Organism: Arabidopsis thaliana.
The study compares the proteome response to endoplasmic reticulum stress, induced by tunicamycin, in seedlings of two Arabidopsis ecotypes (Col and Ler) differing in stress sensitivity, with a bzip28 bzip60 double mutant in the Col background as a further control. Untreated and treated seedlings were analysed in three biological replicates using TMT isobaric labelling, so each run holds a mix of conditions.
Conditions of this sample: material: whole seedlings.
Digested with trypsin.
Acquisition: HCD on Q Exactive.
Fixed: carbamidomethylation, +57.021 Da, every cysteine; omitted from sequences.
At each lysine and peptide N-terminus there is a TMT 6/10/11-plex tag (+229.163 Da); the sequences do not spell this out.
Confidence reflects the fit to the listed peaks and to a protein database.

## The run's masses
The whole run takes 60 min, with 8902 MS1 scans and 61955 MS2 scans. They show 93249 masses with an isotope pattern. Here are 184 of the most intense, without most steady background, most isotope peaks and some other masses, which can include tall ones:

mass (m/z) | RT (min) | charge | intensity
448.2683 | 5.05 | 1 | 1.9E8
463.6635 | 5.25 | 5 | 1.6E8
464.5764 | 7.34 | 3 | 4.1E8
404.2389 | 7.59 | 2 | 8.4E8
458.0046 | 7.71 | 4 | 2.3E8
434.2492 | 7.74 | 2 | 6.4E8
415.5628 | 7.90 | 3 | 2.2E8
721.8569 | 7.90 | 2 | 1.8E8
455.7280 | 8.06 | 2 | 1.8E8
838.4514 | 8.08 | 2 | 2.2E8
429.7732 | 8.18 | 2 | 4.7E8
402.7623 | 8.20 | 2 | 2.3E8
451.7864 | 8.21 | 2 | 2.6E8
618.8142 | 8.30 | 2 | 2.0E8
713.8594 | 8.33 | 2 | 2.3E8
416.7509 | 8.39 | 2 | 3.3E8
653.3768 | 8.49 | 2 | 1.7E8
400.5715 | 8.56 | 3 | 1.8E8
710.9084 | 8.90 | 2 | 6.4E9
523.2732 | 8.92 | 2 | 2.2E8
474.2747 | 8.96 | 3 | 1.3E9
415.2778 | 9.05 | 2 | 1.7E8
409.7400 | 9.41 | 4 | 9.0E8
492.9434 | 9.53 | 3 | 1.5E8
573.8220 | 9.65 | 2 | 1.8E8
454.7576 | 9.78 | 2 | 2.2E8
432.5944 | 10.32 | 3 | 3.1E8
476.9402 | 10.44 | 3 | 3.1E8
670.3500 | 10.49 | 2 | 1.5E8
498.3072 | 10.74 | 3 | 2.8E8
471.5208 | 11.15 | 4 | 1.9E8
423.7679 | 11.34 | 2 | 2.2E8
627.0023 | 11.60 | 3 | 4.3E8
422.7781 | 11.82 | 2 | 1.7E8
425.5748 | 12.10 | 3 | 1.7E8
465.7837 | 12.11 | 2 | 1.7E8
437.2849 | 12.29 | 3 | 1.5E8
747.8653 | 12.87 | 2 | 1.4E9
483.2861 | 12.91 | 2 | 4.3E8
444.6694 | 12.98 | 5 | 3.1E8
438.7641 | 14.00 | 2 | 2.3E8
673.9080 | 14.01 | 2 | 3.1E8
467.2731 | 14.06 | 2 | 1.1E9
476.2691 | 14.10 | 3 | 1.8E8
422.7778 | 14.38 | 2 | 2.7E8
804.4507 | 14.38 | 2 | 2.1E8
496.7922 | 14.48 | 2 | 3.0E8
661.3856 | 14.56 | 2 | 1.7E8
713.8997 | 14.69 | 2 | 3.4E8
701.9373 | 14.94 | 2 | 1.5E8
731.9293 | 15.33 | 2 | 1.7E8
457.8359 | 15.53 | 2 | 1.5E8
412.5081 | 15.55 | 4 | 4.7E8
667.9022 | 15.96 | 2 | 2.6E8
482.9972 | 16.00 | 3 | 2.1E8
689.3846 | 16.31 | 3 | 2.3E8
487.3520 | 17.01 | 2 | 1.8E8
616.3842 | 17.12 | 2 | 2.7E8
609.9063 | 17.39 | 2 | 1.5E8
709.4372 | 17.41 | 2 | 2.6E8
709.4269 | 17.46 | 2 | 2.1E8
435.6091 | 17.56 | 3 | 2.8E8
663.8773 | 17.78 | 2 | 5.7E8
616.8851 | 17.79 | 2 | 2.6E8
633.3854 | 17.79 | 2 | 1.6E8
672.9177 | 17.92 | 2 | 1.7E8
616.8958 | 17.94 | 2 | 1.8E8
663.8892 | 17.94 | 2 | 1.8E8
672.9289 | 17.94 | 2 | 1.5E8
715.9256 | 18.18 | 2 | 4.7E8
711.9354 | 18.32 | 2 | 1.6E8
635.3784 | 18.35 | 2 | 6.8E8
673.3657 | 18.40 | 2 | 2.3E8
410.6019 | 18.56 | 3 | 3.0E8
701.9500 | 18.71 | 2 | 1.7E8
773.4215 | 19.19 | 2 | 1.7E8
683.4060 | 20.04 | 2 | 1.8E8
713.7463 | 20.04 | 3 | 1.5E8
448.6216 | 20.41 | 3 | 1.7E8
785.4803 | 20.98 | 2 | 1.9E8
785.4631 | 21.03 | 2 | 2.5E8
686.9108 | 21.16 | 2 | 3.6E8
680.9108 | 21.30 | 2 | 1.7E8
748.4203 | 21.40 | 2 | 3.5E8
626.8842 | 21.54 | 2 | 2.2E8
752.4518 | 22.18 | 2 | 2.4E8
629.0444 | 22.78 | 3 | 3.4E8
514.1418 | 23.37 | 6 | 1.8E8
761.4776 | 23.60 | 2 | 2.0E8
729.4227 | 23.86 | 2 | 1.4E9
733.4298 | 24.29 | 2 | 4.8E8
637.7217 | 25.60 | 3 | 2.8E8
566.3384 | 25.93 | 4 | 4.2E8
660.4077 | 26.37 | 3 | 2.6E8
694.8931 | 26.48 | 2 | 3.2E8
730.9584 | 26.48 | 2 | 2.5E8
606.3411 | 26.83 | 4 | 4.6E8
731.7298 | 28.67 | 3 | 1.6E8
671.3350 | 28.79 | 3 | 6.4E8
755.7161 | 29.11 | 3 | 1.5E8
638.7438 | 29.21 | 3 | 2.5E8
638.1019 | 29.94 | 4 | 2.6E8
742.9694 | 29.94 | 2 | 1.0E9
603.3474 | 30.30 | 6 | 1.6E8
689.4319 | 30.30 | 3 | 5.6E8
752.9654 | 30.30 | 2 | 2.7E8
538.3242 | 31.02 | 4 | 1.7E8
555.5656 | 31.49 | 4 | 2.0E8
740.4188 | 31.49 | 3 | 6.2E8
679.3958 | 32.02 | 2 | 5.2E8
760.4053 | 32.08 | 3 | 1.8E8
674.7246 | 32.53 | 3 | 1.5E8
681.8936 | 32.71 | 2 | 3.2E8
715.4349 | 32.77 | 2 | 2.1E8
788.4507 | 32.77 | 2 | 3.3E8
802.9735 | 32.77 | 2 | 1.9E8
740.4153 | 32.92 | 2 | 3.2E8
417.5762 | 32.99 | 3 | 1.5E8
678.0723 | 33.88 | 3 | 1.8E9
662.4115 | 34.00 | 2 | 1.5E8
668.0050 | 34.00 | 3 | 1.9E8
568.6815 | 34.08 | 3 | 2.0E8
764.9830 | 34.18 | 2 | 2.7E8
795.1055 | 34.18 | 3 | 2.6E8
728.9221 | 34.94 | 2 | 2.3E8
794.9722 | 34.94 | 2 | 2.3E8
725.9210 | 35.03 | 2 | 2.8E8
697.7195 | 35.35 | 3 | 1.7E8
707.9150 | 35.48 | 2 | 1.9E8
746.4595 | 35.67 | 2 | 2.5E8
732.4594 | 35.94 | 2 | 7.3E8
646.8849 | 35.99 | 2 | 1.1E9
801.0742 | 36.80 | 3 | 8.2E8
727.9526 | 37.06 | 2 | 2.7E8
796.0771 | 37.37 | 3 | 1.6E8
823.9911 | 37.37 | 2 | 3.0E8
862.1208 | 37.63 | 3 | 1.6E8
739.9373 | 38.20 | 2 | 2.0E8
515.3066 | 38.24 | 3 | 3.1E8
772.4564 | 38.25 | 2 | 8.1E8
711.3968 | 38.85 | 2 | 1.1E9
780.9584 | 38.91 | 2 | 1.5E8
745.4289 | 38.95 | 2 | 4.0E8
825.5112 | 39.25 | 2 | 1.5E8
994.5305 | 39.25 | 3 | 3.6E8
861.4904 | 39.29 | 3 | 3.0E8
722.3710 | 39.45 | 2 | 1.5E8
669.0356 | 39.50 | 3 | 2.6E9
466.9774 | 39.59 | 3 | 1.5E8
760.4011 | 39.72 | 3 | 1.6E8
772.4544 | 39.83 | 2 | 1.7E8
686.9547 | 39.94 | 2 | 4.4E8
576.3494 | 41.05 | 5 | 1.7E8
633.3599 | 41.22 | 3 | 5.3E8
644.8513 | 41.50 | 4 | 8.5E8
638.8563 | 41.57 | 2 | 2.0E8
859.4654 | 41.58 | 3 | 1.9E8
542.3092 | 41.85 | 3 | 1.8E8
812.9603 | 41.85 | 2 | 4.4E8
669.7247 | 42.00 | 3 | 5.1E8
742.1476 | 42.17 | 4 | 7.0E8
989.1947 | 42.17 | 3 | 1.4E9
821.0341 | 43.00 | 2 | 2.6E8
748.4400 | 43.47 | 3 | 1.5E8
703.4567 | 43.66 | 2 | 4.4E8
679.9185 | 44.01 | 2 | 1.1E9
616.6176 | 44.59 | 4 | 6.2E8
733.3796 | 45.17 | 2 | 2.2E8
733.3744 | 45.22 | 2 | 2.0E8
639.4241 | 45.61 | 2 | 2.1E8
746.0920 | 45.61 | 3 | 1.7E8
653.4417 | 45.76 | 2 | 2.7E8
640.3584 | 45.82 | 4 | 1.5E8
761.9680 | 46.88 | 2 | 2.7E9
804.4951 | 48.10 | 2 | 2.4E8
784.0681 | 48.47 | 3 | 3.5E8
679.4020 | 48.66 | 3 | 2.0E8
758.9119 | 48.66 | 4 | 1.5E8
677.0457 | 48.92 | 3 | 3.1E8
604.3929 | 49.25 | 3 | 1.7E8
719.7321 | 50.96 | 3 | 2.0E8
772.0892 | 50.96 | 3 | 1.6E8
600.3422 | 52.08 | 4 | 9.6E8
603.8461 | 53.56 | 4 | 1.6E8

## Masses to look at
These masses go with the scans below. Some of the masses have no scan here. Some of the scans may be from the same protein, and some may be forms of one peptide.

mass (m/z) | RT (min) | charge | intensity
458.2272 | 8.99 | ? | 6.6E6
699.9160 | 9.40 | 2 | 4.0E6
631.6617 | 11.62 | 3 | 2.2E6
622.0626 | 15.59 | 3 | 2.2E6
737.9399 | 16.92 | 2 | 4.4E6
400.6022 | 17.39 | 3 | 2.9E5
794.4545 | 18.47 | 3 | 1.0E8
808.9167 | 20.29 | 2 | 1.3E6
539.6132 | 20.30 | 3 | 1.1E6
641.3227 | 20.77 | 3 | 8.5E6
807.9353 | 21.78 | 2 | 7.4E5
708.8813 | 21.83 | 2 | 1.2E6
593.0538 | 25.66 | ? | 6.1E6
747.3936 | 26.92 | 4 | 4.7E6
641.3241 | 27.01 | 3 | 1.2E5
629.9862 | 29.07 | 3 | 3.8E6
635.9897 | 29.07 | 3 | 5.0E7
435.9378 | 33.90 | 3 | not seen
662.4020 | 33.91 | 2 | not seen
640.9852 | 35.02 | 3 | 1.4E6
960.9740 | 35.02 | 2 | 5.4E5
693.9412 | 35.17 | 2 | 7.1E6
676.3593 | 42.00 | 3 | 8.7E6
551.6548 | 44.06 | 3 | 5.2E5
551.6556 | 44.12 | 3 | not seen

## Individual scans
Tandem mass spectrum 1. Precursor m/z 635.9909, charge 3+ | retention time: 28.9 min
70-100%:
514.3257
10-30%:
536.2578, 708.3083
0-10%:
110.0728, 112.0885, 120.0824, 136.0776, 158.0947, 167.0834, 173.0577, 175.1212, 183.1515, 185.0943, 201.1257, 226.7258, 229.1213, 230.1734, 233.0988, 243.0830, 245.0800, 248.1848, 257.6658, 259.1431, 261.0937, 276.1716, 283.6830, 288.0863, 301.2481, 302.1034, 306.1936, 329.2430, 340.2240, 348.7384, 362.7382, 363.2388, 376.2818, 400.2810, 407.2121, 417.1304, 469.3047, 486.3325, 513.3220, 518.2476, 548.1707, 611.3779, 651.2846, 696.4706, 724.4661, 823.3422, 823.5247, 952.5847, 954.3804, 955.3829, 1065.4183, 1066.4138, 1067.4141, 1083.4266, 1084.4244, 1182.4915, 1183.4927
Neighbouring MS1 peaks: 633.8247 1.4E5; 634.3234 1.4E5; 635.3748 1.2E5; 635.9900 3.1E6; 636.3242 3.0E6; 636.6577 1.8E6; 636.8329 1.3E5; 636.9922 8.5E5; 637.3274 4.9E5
Assigned peaks: y1 = 175.1212, y2 = 276.1716, y3 = 407.2121, y4 = 536.2578, y5 = 651.2846, y6 = 708.3083, y7 = 823.3422, y8 = 954.3804, y9 = 1083.4266, y10 = 1182.4915, b1 = 329.2430, b2 = 400.2810, b3 = 514.3257, b4 = 611.3779, b5 = 724.4661, b7 = 952.5847, y1-17 = 158.0947, y2-17 = 259.1431, y4-18 = 518.2476, y9-18 = 1065.4183, a1 = 301.2481, a3 = 486.3325, a5 = 696.4706, internal DG = 173.0577, internal VE-28 = 201.1257, internal VE = 229.1213, internal MT = 233.0988, internal EM-18 = 243.0830, internal DE = 245.0800, internal EM = 261.0937, internal DGD = 288.0863, internal GDE = 302.1034, internal DGDE = 417.1304, imm R-17 = 112.0885, tag ion = 230.1734, y9-18 isotope = 1066.4138, y9-18 2nd isotope = 1067.4141, y9 isotope = 1084.4244
Shortlist: {"VANPIVEMDGDEMTR": 0.99}
Source protein: Cytosolic isocitrate dehydrogenase [NADP] (CICDH, Q9SRZ6)

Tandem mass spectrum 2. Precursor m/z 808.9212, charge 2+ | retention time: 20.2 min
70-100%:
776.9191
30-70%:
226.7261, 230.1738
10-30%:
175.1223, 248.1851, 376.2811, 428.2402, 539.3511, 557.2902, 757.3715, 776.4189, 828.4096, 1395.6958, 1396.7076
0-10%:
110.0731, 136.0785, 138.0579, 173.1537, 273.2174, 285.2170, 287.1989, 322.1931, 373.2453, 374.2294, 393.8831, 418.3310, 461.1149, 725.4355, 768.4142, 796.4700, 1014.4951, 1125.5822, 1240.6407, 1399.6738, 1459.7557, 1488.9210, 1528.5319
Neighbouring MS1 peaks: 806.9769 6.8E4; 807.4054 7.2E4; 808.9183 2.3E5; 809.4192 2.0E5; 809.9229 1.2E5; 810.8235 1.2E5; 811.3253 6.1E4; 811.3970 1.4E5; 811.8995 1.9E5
Assigned peaks: y1 = 376.2811, y2 = 539.3511, y3 = 725.4355, y4 = 796.4700, y7 = 1125.5822, y8 = 1240.6407, b2-64 = 428.2402, b3-64 = 557.2902, b5-64 = 757.3715, b6-64 = 828.4096, b7-64 = 1014.4951, precursor-64^2+ = 776.9191, imm Y = 136.0785, tag ion = 230.1738
Shortlist: {"M(ox)DEAEAWYK": 0.90}
Source protein: Small ribosomal subunit protein mS78 (rPPR3a) (At1g55890, Q9LG23)

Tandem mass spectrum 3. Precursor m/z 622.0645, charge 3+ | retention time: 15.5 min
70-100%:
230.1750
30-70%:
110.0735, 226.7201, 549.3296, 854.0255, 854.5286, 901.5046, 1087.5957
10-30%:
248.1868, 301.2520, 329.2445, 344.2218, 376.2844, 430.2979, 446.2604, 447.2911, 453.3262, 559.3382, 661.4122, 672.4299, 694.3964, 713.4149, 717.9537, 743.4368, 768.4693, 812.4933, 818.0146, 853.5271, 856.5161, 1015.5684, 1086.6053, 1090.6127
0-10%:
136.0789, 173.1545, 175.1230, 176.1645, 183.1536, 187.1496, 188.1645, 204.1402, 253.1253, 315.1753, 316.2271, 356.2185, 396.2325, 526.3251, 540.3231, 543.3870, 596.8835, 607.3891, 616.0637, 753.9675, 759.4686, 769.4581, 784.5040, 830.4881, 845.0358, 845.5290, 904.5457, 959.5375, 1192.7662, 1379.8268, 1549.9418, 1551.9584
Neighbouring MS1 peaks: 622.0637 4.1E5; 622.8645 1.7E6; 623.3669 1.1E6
Assigned peaks: y1 = 376.2844, y4^2+ = 453.3262, y7 = 1192.7662, y7^2+ = 596.8835, y8^2+ = 661.4122, y9^2+ = 717.9537, y10^2+ = 768.4693, b1 = 329.2445, b2 = 430.2979, b3 = 543.3870, b4 = 672.4299, b5 = 759.4686, b6 = 830.4881, b7 = 959.5375, b6-18 = 812.4933, a1 = 301.2520, precursor-18^3+ = 616.0637, tag ion = 230.1750
Shortlist: {"VTIESAEATKK": 0.99}
Source protein: Cytosolic isocitrate dehydrogenase [NADP] (CICDH, Q9SRZ6)

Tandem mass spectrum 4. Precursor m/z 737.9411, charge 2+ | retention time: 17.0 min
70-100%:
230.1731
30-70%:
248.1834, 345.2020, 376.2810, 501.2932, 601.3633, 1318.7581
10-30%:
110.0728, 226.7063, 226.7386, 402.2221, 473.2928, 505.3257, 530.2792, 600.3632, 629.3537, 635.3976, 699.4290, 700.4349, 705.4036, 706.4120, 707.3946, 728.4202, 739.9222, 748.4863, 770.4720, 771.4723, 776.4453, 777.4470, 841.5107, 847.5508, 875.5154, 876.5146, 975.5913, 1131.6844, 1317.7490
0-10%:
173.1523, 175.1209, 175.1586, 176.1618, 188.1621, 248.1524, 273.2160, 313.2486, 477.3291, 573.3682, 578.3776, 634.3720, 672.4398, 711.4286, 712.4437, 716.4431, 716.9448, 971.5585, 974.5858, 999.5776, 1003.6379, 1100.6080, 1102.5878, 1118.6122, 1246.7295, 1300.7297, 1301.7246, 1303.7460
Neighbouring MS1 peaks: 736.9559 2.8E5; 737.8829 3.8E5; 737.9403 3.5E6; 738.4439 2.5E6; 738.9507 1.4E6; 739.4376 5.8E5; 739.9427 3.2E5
Assigned peaks: y1 = 376.2810, y2 = 505.3257, y3 = 634.3720, y4 = 705.4036, y5 = 776.4453, y6 = 875.5154, y7 = 974.5858, b1 = 345.2020, b2 = 402.2221, b3 = 501.2932, b4 = 600.3632, b5 = 699.4290, b6 = 770.4720, b7 = 841.5107, tag ion = 230.1731
Shortlist: {"DGVVVAAEEK": 0.99}
Source protein: Protein CURVATURE THYLAKOID 1D, chloroplastic (CURT1D, Q8LDD3)

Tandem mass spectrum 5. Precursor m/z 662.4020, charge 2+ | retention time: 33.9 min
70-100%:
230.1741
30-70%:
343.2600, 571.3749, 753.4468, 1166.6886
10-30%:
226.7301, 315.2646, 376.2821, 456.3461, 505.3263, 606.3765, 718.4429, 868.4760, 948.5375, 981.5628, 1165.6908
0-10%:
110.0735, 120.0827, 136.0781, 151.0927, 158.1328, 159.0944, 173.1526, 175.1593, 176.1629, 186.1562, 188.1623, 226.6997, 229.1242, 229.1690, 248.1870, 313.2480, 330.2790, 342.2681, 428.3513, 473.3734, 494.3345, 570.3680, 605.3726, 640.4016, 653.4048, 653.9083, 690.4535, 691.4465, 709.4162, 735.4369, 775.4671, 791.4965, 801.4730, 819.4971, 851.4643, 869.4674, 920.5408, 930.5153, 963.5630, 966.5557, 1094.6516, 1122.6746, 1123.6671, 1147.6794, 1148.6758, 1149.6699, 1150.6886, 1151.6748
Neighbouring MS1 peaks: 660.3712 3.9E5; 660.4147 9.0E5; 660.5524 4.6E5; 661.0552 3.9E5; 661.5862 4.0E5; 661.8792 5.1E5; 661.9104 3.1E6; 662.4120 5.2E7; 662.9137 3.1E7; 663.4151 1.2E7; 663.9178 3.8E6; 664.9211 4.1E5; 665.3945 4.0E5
Assigned peaks: y1 = 376.2821, y2 = 505.3263, y3 = 606.3765, y4 = 753.4468, y5 = 868.4760, y6 = 981.5628, b1 = 343.2600, b2 = 456.3461, b3 = 571.3749, b4 = 718.4429, b5 = 819.4971, b6 = 948.5375, y4-18 = 735.4369, a1 = 315.2646, a2 = 428.3513, a4 = 690.4535, a5 = 791.4965, a6 = 920.5408, precursor-18^2+ = 653.4048, internal LD = 229.1242, imm F = 120.0827, tag ion = 230.1741, a4 isotope = 691.4465, y5 isotope = 869.4674
Shortlist: {"LLDFTEK": 0.90}
Source protein: Cytosolic isocitrate dehydrogenase [NADP] (CICDH, Q9SRZ6)

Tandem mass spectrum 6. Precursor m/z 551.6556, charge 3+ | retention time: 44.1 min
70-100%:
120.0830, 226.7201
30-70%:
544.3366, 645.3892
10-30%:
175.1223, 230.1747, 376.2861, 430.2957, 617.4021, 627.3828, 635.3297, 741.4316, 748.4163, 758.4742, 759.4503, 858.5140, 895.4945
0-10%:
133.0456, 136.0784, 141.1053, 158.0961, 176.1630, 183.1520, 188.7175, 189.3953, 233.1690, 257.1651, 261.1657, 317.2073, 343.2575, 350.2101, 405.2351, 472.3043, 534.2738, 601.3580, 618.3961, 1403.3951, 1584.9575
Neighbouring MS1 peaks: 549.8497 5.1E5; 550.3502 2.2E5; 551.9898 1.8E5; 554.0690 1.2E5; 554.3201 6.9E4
Assigned peaks: y1 = 175.1223, y3 = 405.2351, y5 = 635.3297, y6 = 748.4163, y7 = 895.4945, b1 = 317.2073, b2 = 430.2957, b3 = 544.3366, b4 = 645.3892, b5 = 758.4742, y1-17 = 158.0961, y2-17 = 257.1651, b4-18 = 627.3828, a4 = 617.4021, internal LF-28 = 233.1690, internal LF = 261.1657, imm F = 120.0830, tag ion = 230.1747, a4 isotope = 618.3961
Shortlist: {"SINTLFLTEMVR": 0.99}
Source protein: NADH dehydrogenase [ubiquinone] iron-sulfur protein 8-A, mitochondrial (At1g79010, Q42599)

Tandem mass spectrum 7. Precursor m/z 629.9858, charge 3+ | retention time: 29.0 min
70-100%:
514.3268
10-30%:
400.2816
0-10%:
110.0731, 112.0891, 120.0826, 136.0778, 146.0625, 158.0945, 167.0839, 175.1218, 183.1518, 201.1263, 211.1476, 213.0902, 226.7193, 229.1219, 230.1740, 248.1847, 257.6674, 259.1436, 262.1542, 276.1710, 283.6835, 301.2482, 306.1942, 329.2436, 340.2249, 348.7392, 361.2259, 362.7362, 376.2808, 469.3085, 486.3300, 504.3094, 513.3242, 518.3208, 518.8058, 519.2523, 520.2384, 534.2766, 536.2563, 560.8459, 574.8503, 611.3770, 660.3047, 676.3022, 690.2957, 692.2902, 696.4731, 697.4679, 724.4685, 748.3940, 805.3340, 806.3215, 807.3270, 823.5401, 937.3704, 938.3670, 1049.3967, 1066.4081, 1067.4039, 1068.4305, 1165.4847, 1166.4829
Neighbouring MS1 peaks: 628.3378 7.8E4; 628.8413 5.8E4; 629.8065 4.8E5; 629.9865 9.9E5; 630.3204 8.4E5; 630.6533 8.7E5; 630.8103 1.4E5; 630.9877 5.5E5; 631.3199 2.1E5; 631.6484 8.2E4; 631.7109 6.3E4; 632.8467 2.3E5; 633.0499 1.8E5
Assigned peaks: y1 = 175.1218, y2 = 276.1710, y4 = 536.2563, y6 = 690.2957, y7 = 805.3340, b1 = 329.2436, b2 = 400.2816, b3 = 514.3268, b4 = 611.3770, b5 = 724.4685, b6 = 823.5401, y1-17 = 158.0945, y2-17 = 259.1436, a1 = 301.2482, a3 = 486.3300, a5 = 696.4731, internal PI-28 = 183.1518, internal VE-28 = 201.1263, internal PI = 211.1476, internal VE = 229.1219, imm R-17 = 112.0891, tag ion = 230.1740, a5 isotope = 697.4679
Shortlist: {"VANPIVEMDGD(-h2o)EMTR": 0.45, "VANPIVE(-h2o)MDGDEMTR": 0.30, "VANPIVEMD(-h2o)GDEMTR": 0.10}
Same sequence; the site is what is uncertain.
Source protein: Cytosolic isocitrate dehydrogenase [NADP] (CICDH, Q9SRZ6)

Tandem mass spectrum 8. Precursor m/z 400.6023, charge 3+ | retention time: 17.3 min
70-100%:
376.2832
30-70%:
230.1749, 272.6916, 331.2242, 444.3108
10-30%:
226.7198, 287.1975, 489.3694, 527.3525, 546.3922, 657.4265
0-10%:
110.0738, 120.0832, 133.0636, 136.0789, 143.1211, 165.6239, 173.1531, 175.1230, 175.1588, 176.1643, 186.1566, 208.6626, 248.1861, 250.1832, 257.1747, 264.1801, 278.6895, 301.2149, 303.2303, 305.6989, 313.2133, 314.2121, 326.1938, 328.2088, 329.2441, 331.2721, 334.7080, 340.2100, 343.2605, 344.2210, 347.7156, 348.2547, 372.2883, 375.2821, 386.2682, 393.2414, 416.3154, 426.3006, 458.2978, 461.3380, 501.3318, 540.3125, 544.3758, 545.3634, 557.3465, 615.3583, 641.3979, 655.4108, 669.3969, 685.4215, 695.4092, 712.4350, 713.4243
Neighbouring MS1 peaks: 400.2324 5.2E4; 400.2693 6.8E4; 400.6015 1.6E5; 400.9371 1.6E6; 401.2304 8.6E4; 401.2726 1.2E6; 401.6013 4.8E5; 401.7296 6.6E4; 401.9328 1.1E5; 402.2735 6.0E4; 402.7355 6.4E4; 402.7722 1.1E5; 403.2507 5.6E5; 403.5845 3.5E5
Assigned peaks: none
Shortlist: unidentified

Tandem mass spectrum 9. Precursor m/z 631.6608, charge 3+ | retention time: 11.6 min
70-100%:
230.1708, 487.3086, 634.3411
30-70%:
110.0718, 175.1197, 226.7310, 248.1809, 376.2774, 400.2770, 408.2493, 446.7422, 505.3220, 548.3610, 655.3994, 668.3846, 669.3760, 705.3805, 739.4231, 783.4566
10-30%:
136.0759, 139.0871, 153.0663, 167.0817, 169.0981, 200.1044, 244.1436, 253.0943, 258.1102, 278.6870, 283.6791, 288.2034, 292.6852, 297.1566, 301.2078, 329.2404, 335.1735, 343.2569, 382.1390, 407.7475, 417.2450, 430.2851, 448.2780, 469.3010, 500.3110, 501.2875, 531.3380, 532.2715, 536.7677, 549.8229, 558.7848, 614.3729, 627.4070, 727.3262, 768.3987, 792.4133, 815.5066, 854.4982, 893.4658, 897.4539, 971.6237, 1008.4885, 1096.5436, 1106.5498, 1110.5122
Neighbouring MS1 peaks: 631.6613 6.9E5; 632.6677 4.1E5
Assigned peaks: y1 = 376.2774, y2 = 505.3220, y3 = 668.3846, y4 = 739.4231, b1 = 301.2078, b2 = 448.2780, b4 = 634.3411, b5 = 705.3805, b6 = 792.4133, y2-18 = 487.3086, internal ADA = 258.1102, imm Y = 136.0759, tag ion = 230.1708
Shortlist: {"AFADASM(ox)NTAYEK": 0.99}
Source protein: Cytosolic isocitrate dehydrogenase [NADP] (CICDH, Q9SRZ6)

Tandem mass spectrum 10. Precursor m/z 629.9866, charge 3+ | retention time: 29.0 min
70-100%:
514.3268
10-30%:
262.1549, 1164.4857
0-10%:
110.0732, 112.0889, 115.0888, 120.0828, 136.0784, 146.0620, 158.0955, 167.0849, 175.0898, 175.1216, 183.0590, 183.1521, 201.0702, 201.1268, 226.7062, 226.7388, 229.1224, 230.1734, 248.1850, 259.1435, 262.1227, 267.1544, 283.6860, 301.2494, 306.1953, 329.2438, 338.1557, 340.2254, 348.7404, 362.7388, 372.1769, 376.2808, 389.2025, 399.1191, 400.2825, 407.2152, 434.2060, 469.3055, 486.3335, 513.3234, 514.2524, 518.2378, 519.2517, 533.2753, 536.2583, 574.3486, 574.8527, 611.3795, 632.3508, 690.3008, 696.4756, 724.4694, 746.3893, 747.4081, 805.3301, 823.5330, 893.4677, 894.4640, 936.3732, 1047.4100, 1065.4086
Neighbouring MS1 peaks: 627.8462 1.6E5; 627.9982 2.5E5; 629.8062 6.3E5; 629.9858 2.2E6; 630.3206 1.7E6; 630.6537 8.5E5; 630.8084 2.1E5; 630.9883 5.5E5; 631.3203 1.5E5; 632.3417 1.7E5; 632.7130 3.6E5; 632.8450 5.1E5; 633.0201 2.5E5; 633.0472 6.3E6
Compared with scan 1, the neutral mass is about 18.01 Da lighter. Recurring here: that scan's b1, b2, b3, b4, b5, y1, y3 and y4. Moved by the same mass: that scan's y6 to 690.3008, y7 to 805.3301, y8 to 936.3732, y9 to 1065.4086, y10 to 1164.4857.
Assigned peaks: y1 = 175.1216, y3 = 407.2152, y4 = 536.2583, y6 = 690.3008, y7 = 805.3301, y8 = 936.3732, y9 = 1065.4086, y10 = 1164.4857, b1 = 329.2438, b2 = 400.2825, b3 = 514.3268, b4 = 611.3795, b5 = 724.4694, b6 = 823.5330, y1-17 = 158.0955, y2-17 = 259.1435, y3-18 = 389.2025, y4-18 = 518.2378, y9-18 = 1047.4100, a1 = 301.2494, a3 = 486.3335, a5 = 696.4756, internal VE-28 = 201.1268, internal VE = 229.1224, internal DGD(-h2o)E = 399.1191, imm R-17 = 112.0889, tag ion = 230.1734
Shortlist: {"VANPIVEMDGD(-h2o)EMTR": 0.65, "VANPIVEMDGDE(-h2o)MTR": 0.10, "VANPIVEMDGDEMT(-h2o)R": 0.05, "VANPIVEMD(-h2o)GDEMTR": 0.05}
Same sequence; the site is what is uncertain.
Source protein: Cytosolic isocitrate dehydrogenase [NADP] (CICDH, Q9SRZ6)

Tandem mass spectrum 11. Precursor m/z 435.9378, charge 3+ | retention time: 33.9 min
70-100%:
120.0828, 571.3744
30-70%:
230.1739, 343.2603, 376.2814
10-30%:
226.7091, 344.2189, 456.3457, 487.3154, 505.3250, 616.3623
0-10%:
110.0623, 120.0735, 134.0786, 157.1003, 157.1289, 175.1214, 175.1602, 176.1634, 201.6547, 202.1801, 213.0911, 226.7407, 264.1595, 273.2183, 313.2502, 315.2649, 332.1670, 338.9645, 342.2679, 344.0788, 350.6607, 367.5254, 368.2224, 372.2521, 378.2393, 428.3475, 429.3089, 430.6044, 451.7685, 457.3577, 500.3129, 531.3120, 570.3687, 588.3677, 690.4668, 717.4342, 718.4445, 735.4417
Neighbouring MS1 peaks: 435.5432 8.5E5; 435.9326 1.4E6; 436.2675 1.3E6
Relative to scan 5, the neutral mass is about 18.00 Da lighter. The peaks in common include scan 5's b1, b2, b3, b4, y1 and y2. Moved by the same mass: that scan's y3 to 588.3677, y4 to 735.4417.
Assigned peaks: y1 = 376.2814, y2 = 505.3250, y3 = 588.3677, y4 = 735.4417, y4^2+ = 368.2224, b1 = 343.2603, b2 = 456.3457, b3 = 571.3744, b4 = 718.4445, y2-18 = 487.3154, y4-18 = 717.4342, a1 = 315.2649, a2 = 428.3475, internal T(-h2o)E = 213.0911, imm F = 120.0828, tag ion = 230.1739
Shortlist: {"LLDFT(-h2o)EK": 0.85}
Source protein: Cytosolic isocitrate dehydrogenase [NADP] (CICDH, Q9SRZ6)

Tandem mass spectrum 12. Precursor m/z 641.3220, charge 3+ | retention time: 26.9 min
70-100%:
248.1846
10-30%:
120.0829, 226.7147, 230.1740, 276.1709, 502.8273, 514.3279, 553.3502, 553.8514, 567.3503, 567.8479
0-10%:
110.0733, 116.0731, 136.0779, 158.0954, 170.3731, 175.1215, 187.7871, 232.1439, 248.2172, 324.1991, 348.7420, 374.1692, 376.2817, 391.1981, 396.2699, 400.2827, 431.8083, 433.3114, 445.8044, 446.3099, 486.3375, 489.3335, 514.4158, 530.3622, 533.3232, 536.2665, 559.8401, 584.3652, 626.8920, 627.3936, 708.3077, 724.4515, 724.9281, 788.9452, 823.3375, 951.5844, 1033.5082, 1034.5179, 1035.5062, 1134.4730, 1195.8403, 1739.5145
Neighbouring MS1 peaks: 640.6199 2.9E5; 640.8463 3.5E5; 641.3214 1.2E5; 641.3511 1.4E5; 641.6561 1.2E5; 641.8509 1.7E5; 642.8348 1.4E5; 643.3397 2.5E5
Against scan 1, this peptide measures about 15.99 Da heavier. Shared peaks include that scan's b2, b3, y1, y2, y6 and y7.
Assigned peaks: y1 = 175.1215, y2 = 276.1709, y6 = 708.3077, y7 = 823.3375, b2 = 400.2827, b3 = 514.3279, y1-17 = 158.0954, a3 = 486.3375, tag ion = 230.1740
Shortlist: {"VANPIVEM(ox)DGDEMTR": 0.99}
Source protein: Cytosolic isocitrate dehydrogenase [NADP] (CICDH, Q9SRZ6)

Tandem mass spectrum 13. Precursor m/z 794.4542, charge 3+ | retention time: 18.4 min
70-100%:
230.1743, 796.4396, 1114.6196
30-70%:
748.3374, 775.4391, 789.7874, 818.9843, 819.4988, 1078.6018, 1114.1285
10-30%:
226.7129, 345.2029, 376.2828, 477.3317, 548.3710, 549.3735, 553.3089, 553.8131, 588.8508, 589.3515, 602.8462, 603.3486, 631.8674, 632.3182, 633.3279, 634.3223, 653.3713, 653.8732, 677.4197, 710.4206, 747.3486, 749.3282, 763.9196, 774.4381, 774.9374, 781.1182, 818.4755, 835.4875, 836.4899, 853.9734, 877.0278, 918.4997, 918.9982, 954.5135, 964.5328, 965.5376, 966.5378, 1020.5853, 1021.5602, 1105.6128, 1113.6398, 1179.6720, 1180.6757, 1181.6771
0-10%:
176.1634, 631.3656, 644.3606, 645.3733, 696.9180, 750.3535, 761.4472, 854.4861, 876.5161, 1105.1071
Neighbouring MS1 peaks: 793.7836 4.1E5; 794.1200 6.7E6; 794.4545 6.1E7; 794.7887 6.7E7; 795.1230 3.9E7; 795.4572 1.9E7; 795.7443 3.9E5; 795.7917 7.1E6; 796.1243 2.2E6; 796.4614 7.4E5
Assigned peaks: y1 = 376.2828, y2 = 477.3317, y3 = 548.3710, y4 = 677.4197, y6 = 835.4875, y7 = 964.5328, b1 = 345.2029, b4 = 632.3182, b5 = 747.3486, b8-17^2+ = 644.3606, tag ion = 230.1743
Shortlist: {"DATDDKVTIESAEATK": 0.99}
Source protein: Cytosolic isocitrate dehydrogenase [NADP] (CICDH, Q9SRZ6)

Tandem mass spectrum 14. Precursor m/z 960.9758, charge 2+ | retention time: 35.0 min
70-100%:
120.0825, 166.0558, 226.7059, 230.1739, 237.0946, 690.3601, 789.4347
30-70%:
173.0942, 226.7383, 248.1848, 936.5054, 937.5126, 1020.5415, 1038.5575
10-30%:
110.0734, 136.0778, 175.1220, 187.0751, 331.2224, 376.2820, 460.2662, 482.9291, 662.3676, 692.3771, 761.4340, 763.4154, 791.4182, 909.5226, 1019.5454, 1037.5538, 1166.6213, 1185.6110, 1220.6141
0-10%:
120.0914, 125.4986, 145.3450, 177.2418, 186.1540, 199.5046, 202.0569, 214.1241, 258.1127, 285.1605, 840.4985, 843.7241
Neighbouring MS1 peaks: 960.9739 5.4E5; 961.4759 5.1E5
Assigned peaks: y1 = 166.0558, y2 = 237.0946, b1 = 331.2224, b2 = 460.2662, b4 = 690.3601, b5 = 789.4347, b6 = 936.5054, b7 = 1037.5538, y2-64 = 173.0942, b7-18 = 1019.5454, b8-18 = 1166.6213, a4 = 662.3676, a5 = 761.4340, internal GE = 187.0751, internal GGV = 214.1241, internal GGVA = 285.1605, imm F = 120.0825, tag ion = 230.1739, b6 isotope = 937.5126
Shortlist: {"TETEVFTFTGEGGVAM(ox)": 0.99}
Source protein: Cytosolic isocitrate dehydrogenase [NADP] (CICDH, Q9SRZ6)

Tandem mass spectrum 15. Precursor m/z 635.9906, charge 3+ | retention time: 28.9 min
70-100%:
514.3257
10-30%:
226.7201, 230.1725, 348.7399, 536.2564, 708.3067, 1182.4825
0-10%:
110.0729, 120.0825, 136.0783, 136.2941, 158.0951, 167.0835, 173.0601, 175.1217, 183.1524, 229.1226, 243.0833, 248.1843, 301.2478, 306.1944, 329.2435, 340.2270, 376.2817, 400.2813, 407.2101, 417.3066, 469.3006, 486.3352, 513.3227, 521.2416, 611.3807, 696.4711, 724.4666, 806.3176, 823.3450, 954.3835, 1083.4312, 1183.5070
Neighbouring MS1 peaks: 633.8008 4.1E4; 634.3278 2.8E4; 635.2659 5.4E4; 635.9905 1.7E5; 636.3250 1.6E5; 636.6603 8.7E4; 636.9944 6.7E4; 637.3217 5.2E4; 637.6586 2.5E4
Same precursor as scan 1 and at about the same time. Shared peaks include that scan's y1, y3, y4, y6, y7, y8, y9 and y10.
Assigned peaks: y1 = 175.1217, y3 = 407.2101, y4 = 536.2564, y6 = 708.3067, y7 = 823.3450, y8 = 954.3835, y9 = 1083.4312, y10 = 1182.4825, b1 = 329.2435, b2 = 400.2813, b3 = 514.3257, b4 = 611.3807, b5 = 724.4666, y1-17 = 158.0951, y7-17 = 806.3176, a1 = 301.2478, a3 = 486.3352, a5 = 696.4711, internal DG = 173.0601, internal VE = 229.1226, tag ion = 230.1725
Shortlist: {"VANPIVEMDGDEMTR": 0.99}
Source protein: Cytosolic isocitrate dehydrogenase [NADP] (CICDH, Q9SRZ6)

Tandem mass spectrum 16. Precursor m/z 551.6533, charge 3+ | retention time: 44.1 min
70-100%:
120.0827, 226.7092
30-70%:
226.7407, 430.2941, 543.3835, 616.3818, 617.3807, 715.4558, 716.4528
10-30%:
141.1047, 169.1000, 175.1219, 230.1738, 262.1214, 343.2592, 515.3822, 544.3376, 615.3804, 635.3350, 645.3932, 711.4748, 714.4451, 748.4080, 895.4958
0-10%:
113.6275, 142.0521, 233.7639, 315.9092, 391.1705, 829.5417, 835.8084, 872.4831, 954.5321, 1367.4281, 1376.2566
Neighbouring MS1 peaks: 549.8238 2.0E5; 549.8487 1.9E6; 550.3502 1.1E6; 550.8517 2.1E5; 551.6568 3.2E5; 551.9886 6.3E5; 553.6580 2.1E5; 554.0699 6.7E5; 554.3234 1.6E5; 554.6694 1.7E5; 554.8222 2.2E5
Same precursor as scan 6 and at about the same time. The peaks in common include scan 6's b2, b3, b4, y1, y5, y6 and y7.
Assigned peaks: y1 = 175.1219, y5 = 635.3350, y6 = 748.4080, y7 = 895.4958, b2 = 430.2941, b3 = 544.3376, b4 = 645.3932, imm F = 120.0827, tag ion = 230.1738
Shortlist: {"SINTLFLTEMVR": 0.98}
Source protein: NADH dehydrogenase [ubiquinone] iron-sulfur protein 8-A, mitochondrial (At1g79010, Q42599)

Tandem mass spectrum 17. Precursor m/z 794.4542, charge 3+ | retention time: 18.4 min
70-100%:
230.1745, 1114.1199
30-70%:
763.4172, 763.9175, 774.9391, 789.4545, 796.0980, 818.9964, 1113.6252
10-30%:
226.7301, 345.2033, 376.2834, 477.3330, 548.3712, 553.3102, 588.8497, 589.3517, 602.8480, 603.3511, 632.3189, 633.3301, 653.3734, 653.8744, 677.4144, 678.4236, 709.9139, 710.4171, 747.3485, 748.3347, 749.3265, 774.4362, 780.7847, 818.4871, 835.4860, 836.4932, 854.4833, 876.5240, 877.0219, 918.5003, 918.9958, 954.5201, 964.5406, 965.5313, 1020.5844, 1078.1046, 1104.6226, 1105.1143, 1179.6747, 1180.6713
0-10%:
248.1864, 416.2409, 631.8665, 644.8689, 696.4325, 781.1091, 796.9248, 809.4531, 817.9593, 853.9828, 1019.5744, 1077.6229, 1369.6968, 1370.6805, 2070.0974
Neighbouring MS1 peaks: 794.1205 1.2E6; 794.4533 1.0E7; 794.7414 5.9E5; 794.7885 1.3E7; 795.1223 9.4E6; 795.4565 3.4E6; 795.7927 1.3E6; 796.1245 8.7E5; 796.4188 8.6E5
Same precursor as scan 13 and at about the same time. Recurring here: that scan's b4, b5, y1, y2, y3, y4, y6 and y7.
Assigned peaks: y1 = 376.2834, y2 = 477.3330, y3 = 548.3712, y4 = 677.4144, y6 = 835.4860, y7 = 964.5406, y8 = 1077.6229, b1 = 345.2033, b2 = 416.2409, b4 = 632.3189, b5 = 747.3485, b6 = 1104.6226, tag ion = 230.1745
Shortlist: {"DATDDKVTIESAEATK": 0.99}
Source protein: Cytosolic isocitrate dehydrogenase [NADP] (CICDH, Q9SRZ6)

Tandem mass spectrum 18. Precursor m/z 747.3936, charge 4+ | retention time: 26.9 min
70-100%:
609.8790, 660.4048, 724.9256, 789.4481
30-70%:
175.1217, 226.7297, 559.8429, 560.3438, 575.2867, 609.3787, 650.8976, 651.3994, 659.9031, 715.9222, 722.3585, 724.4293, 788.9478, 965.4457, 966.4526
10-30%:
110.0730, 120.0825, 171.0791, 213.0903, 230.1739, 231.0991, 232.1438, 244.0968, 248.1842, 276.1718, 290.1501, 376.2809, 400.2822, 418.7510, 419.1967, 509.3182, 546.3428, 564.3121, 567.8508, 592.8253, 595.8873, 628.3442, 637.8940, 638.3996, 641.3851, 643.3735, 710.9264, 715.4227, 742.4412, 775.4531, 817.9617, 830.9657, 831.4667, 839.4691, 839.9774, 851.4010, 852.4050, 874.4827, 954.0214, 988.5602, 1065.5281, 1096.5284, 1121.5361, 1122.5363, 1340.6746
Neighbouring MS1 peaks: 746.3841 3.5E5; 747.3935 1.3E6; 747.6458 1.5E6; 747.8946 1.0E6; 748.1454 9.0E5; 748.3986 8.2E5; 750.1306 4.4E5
Assigned peaks: y1 = 175.1217, y2 = 290.1501, y3 = 419.1967, y5 = 575.2867, y6 = 722.3585, y7 = 851.4010, y8 = 965.4457, y10 = 1121.5361, b5^2+ = 509.3182, b6^2+ = 559.8429, b7^2+ = 609.3787, b8^2+ = 659.9031, b9^2+ = 724.4293, b10^2+ = 788.9478, b11^2+ = 839.4691, b8-18^2+ = 650.8976, b9-18^2+ = 715.4227, b11-17^2+ = 830.9657, b12-17^2+ = 874.4827, internal ET-18 = 213.0903, internal ET = 231.0991, internal NE = 244.0968, imm F = 120.0825, tag ion = 230.1739, b6^2+ isotope = 560.3438, b8-18^2+ isotope = 651.3994, b9-18^2+ isotope = 715.9222, b11-17^2+ isotope = 831.4667, y7 isotope = 852.4050, y10 isotope = 1122.5363
Shortlist: {"KFPGETVTEETSTGVNEFGVEDR": 0.99}
Source protein: Protein CURVATURE THYLAKOID 1D, chloroplastic (CURT1D, Q8LDD3)

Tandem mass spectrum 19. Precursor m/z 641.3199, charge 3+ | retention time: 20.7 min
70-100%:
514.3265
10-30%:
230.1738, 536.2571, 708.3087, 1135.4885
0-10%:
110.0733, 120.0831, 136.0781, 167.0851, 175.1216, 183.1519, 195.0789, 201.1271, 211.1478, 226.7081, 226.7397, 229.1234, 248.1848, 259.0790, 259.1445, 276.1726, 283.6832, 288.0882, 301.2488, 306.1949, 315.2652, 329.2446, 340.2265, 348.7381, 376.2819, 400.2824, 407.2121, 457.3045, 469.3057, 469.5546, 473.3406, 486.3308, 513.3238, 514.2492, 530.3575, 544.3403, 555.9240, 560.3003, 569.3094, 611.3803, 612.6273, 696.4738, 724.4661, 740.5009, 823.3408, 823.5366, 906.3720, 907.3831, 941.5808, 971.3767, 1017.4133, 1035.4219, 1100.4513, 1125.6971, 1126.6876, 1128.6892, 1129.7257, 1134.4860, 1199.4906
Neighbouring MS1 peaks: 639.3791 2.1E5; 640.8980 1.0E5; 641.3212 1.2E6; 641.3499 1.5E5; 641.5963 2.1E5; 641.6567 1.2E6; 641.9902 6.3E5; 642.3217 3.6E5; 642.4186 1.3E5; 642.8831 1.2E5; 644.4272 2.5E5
Same precursor as scan 12, but 6 min earlier. Shared peaks include that scan's b2, b3, y1, y2, y6 and y7.
Assigned peaks: y1 = 175.1216, y2 = 276.1726, y3 = 407.2121, y4 = 536.2571, y6 = 708.3087, y7 = 823.3408, b1 = 329.2446, b2 = 400.2824, b3 = 514.3265, b4 = 611.3803, b5 = 724.4661, b6 = 823.5366, y2-17 = 259.1445, y8-64 = 906.3720, y9-64 = 1035.4219, y10-64 = 1134.4860, a1 = 301.2488, a3 = 486.3308, a5 = 696.4738, internal PI-28 = 183.1519, internal VE-28 = 201.1271, internal PI = 211.1478, internal VE = 229.1234, internal DGD = 288.0882, tag ion = 230.1738
Shortlist: {"VANPIVEM(ox)DGDEMTR": 0.99}
Source protein: Cytosolic isocitrate dehydrogenase [NADP] (CICDH, Q9SRZ6)

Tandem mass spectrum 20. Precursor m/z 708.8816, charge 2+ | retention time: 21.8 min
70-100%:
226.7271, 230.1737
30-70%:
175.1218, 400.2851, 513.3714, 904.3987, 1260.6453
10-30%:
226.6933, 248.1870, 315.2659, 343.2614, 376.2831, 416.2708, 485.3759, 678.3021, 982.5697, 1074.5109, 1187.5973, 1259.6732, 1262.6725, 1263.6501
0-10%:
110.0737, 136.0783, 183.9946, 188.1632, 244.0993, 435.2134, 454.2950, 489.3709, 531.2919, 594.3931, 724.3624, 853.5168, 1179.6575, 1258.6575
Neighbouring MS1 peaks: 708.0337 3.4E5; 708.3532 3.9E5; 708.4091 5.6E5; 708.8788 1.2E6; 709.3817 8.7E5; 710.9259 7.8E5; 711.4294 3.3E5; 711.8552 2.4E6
Assigned peaks: y1 = 175.1218, y3 = 435.2134, y6 = 678.3021, y8 = 904.3987, y10 = 1074.5109, b1 = 343.2614, b2 = 400.2851, b3 = 513.3714, b7 = 853.5168, b8 = 982.5697, a1 = 315.2659, a3 = 485.3759, internal EGG = 244.0993, tag ion = 230.1737
Shortlist: {"LGLPEGGEMER": 0.95}
Source protein: Calcium-binding protein CML42 (CML42, Q9SVG9)

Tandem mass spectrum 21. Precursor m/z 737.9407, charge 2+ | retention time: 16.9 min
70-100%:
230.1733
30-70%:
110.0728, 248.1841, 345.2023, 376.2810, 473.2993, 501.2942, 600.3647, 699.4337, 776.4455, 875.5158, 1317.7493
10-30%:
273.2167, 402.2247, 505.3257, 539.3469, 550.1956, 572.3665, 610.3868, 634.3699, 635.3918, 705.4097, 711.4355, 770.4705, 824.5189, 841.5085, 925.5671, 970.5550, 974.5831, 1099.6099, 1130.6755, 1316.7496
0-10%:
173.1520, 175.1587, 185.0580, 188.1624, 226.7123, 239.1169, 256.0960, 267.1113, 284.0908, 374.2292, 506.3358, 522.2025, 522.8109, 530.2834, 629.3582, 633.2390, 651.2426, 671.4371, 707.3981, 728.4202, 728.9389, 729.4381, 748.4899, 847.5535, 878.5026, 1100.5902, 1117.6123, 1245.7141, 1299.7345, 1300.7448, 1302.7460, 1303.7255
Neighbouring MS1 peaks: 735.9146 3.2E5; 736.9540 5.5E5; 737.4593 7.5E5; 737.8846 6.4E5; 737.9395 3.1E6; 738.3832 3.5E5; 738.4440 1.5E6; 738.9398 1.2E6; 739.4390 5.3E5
Same precursor as scan 4 and at about the same time. The peaks in common include that scan's b7, y1, y2, y3, y4, y5, y6 and y7.
Assigned peaks: y1 = 376.2810, y2 = 505.3257, y3 = 634.3699, y4 = 705.4097, y5 = 776.4455, y6 = 875.5158, y7 = 974.5831, y9 = 1130.6755, b1 = 345.2023, b2 = 402.2247, b3 = 501.2942, b4 = 600.3647, b5 = 699.4337, b6 = 770.4705, b7 = 841.5085, b8 = 970.5550, a2 = 374.2292, a3 = 473.2993, a4 = 572.3665, a5 = 671.4371, precursor-18^2+ = 728.9389, tag ion = 230.1733, y2 isotope = 506.3358, precursor-18^2+ isotope = 729.4381
Shortlist: {"DGVVVAAEEK": 0.99}
Source protein: Protein CURVATURE THYLAKOID 1D, chloroplastic (CURT1D, Q8LDD3)

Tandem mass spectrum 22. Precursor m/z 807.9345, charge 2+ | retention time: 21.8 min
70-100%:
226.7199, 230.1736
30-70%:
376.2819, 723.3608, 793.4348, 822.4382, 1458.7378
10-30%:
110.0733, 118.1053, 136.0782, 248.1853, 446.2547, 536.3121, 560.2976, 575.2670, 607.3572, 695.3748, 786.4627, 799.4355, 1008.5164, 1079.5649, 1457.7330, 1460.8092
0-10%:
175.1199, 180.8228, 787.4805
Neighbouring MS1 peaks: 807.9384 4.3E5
Assigned peaks: y1 = 376.2819, y2 = 536.3121, y3 = 607.3572, y4 = 793.4348, b2 = 446.2547, b4 = 560.2976, b5 = 723.3608, b6 = 822.4382, b7 = 1008.5164, b8 = 1079.5649, a5 = 695.3748, precursor-17^2+ = 799.4355, imm Y = 136.0782, tag ion = 230.1736
Shortlist: {"SEGGYVWACK": 0.99}
Source protein: Cytosolic isocitrate dehydrogenase [NADP] (CICDH, Q9SRZ6) (or a close relative)

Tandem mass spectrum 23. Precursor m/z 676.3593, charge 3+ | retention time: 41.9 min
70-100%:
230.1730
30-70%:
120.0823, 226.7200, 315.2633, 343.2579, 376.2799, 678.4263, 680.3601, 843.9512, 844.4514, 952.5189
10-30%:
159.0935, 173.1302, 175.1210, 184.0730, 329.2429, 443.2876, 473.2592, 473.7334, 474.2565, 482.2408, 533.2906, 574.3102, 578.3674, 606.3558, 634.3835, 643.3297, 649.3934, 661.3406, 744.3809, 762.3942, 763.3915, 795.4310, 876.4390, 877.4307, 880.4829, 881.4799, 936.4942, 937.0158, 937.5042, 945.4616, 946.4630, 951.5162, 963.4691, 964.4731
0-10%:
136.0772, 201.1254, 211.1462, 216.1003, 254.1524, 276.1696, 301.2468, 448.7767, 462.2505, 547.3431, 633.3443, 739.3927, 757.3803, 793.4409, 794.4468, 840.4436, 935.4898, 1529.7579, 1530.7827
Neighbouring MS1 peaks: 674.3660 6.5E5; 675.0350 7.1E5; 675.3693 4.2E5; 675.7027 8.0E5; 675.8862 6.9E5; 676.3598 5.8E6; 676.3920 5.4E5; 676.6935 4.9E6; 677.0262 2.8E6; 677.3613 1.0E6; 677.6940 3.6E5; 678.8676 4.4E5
Assigned peaks: y1 = 175.1210, y2 = 276.1696, y3 = 462.2505, y4 = 533.2906, y5 = 680.3601, y6 = 793.4409, y7 = 880.4829, y8 = 951.5162, y11^2+ = 633.3443, b3 = 473.2592, b4 = 574.3102, b5 = 661.3406, b6 = 762.3942, b7 = 876.4390, b8 = 963.4691, b5-18 = 643.3297, b6-18 = 744.3809, b8-18 = 945.4616, imm F = 120.0823, imm W = 159.0935, tag ion = 230.1730, b3 isotope = 474.2565
Shortlist: {"GGETSTNSIASIFAWTR": 0.99}
Source protein: Cytosolic isocitrate dehydrogenase [NADP] (CICDH, Q9SRZ6)

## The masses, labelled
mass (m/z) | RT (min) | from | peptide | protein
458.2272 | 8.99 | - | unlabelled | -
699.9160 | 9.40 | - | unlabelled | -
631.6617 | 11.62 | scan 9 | AFADASM(ox)NTAYEK | CICDH
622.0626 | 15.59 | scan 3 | VTIESAEATKK | CICDH
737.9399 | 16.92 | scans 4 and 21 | DGVVVAAEEK | CURT1D
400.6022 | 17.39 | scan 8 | unlabelled | -
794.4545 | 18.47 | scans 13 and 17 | DATDDKVTIESAEATK | CICDH
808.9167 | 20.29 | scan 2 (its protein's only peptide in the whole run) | M(ox)DEAEAWYK | At1g55890 (rests on one peptide)
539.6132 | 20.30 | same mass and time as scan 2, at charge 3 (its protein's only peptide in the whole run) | M(ox)DEAEAWYK | At1g55890 (rests on one peptide)
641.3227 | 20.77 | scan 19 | VANPIVEM(ox)DGDEMTR | CICDH
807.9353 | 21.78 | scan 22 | SEGGYVWACK | CICDH (or a close relative)
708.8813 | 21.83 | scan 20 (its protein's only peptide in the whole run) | LGLPEGGEMER | CML42 (rests on one peptide)
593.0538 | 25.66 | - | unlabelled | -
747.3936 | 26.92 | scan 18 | KFPGETVTEETSTGVNEFGVEDR | CURT1D
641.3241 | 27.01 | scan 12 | VANPIVEM(ox)DGDEMTR | CICDH
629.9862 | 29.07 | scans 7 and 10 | VANPIVEMDGD(-h2o)EMTR (site uncertain) | CICDH
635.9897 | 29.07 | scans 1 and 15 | VANPIVEMDGDEMTR | CICDH
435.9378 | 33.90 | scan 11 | LLDFT(-h2o)EK | CICDH
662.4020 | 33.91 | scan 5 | LLDFTEK | CICDH
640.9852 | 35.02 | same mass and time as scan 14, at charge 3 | TETEVFTFTGEGGVAM(ox) | CICDH
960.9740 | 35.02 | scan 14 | TETEVFTFTGEGGVAM(ox) | CICDH
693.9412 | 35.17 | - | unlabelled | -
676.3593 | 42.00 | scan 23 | GGETSTNSIASIFAWTR | CICDH
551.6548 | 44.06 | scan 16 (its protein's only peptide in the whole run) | SINTLFLTEMVR | At1g79010 (rests on one peptide)
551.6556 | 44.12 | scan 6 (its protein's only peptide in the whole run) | SINTLFLTEMVR | At1g79010 (rests on one peptide)

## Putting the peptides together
- Scans 1, 3, 5, 7, 9, 10, 11, 12, 13, 14, 15, 17, 19, 22 and 23: 8 peptides of Cytosolic isocitrate dehydrogenase [NADP] (CICDH, Q9SRZ6). These scans cover residues 8-22, 52-68, 165-180, 191-203, 261-270, 322-338 and 352-358 of its 410 residues. 1 of the peptides could also come from a close relative.
- Scans 4, 18 and 21: 2 peptides of Protein CURVATURE THYLAKOID 1D, chloroplastic (CURT1D, Q8LDD3). These scans cover residues 55-87 of its 193 residues.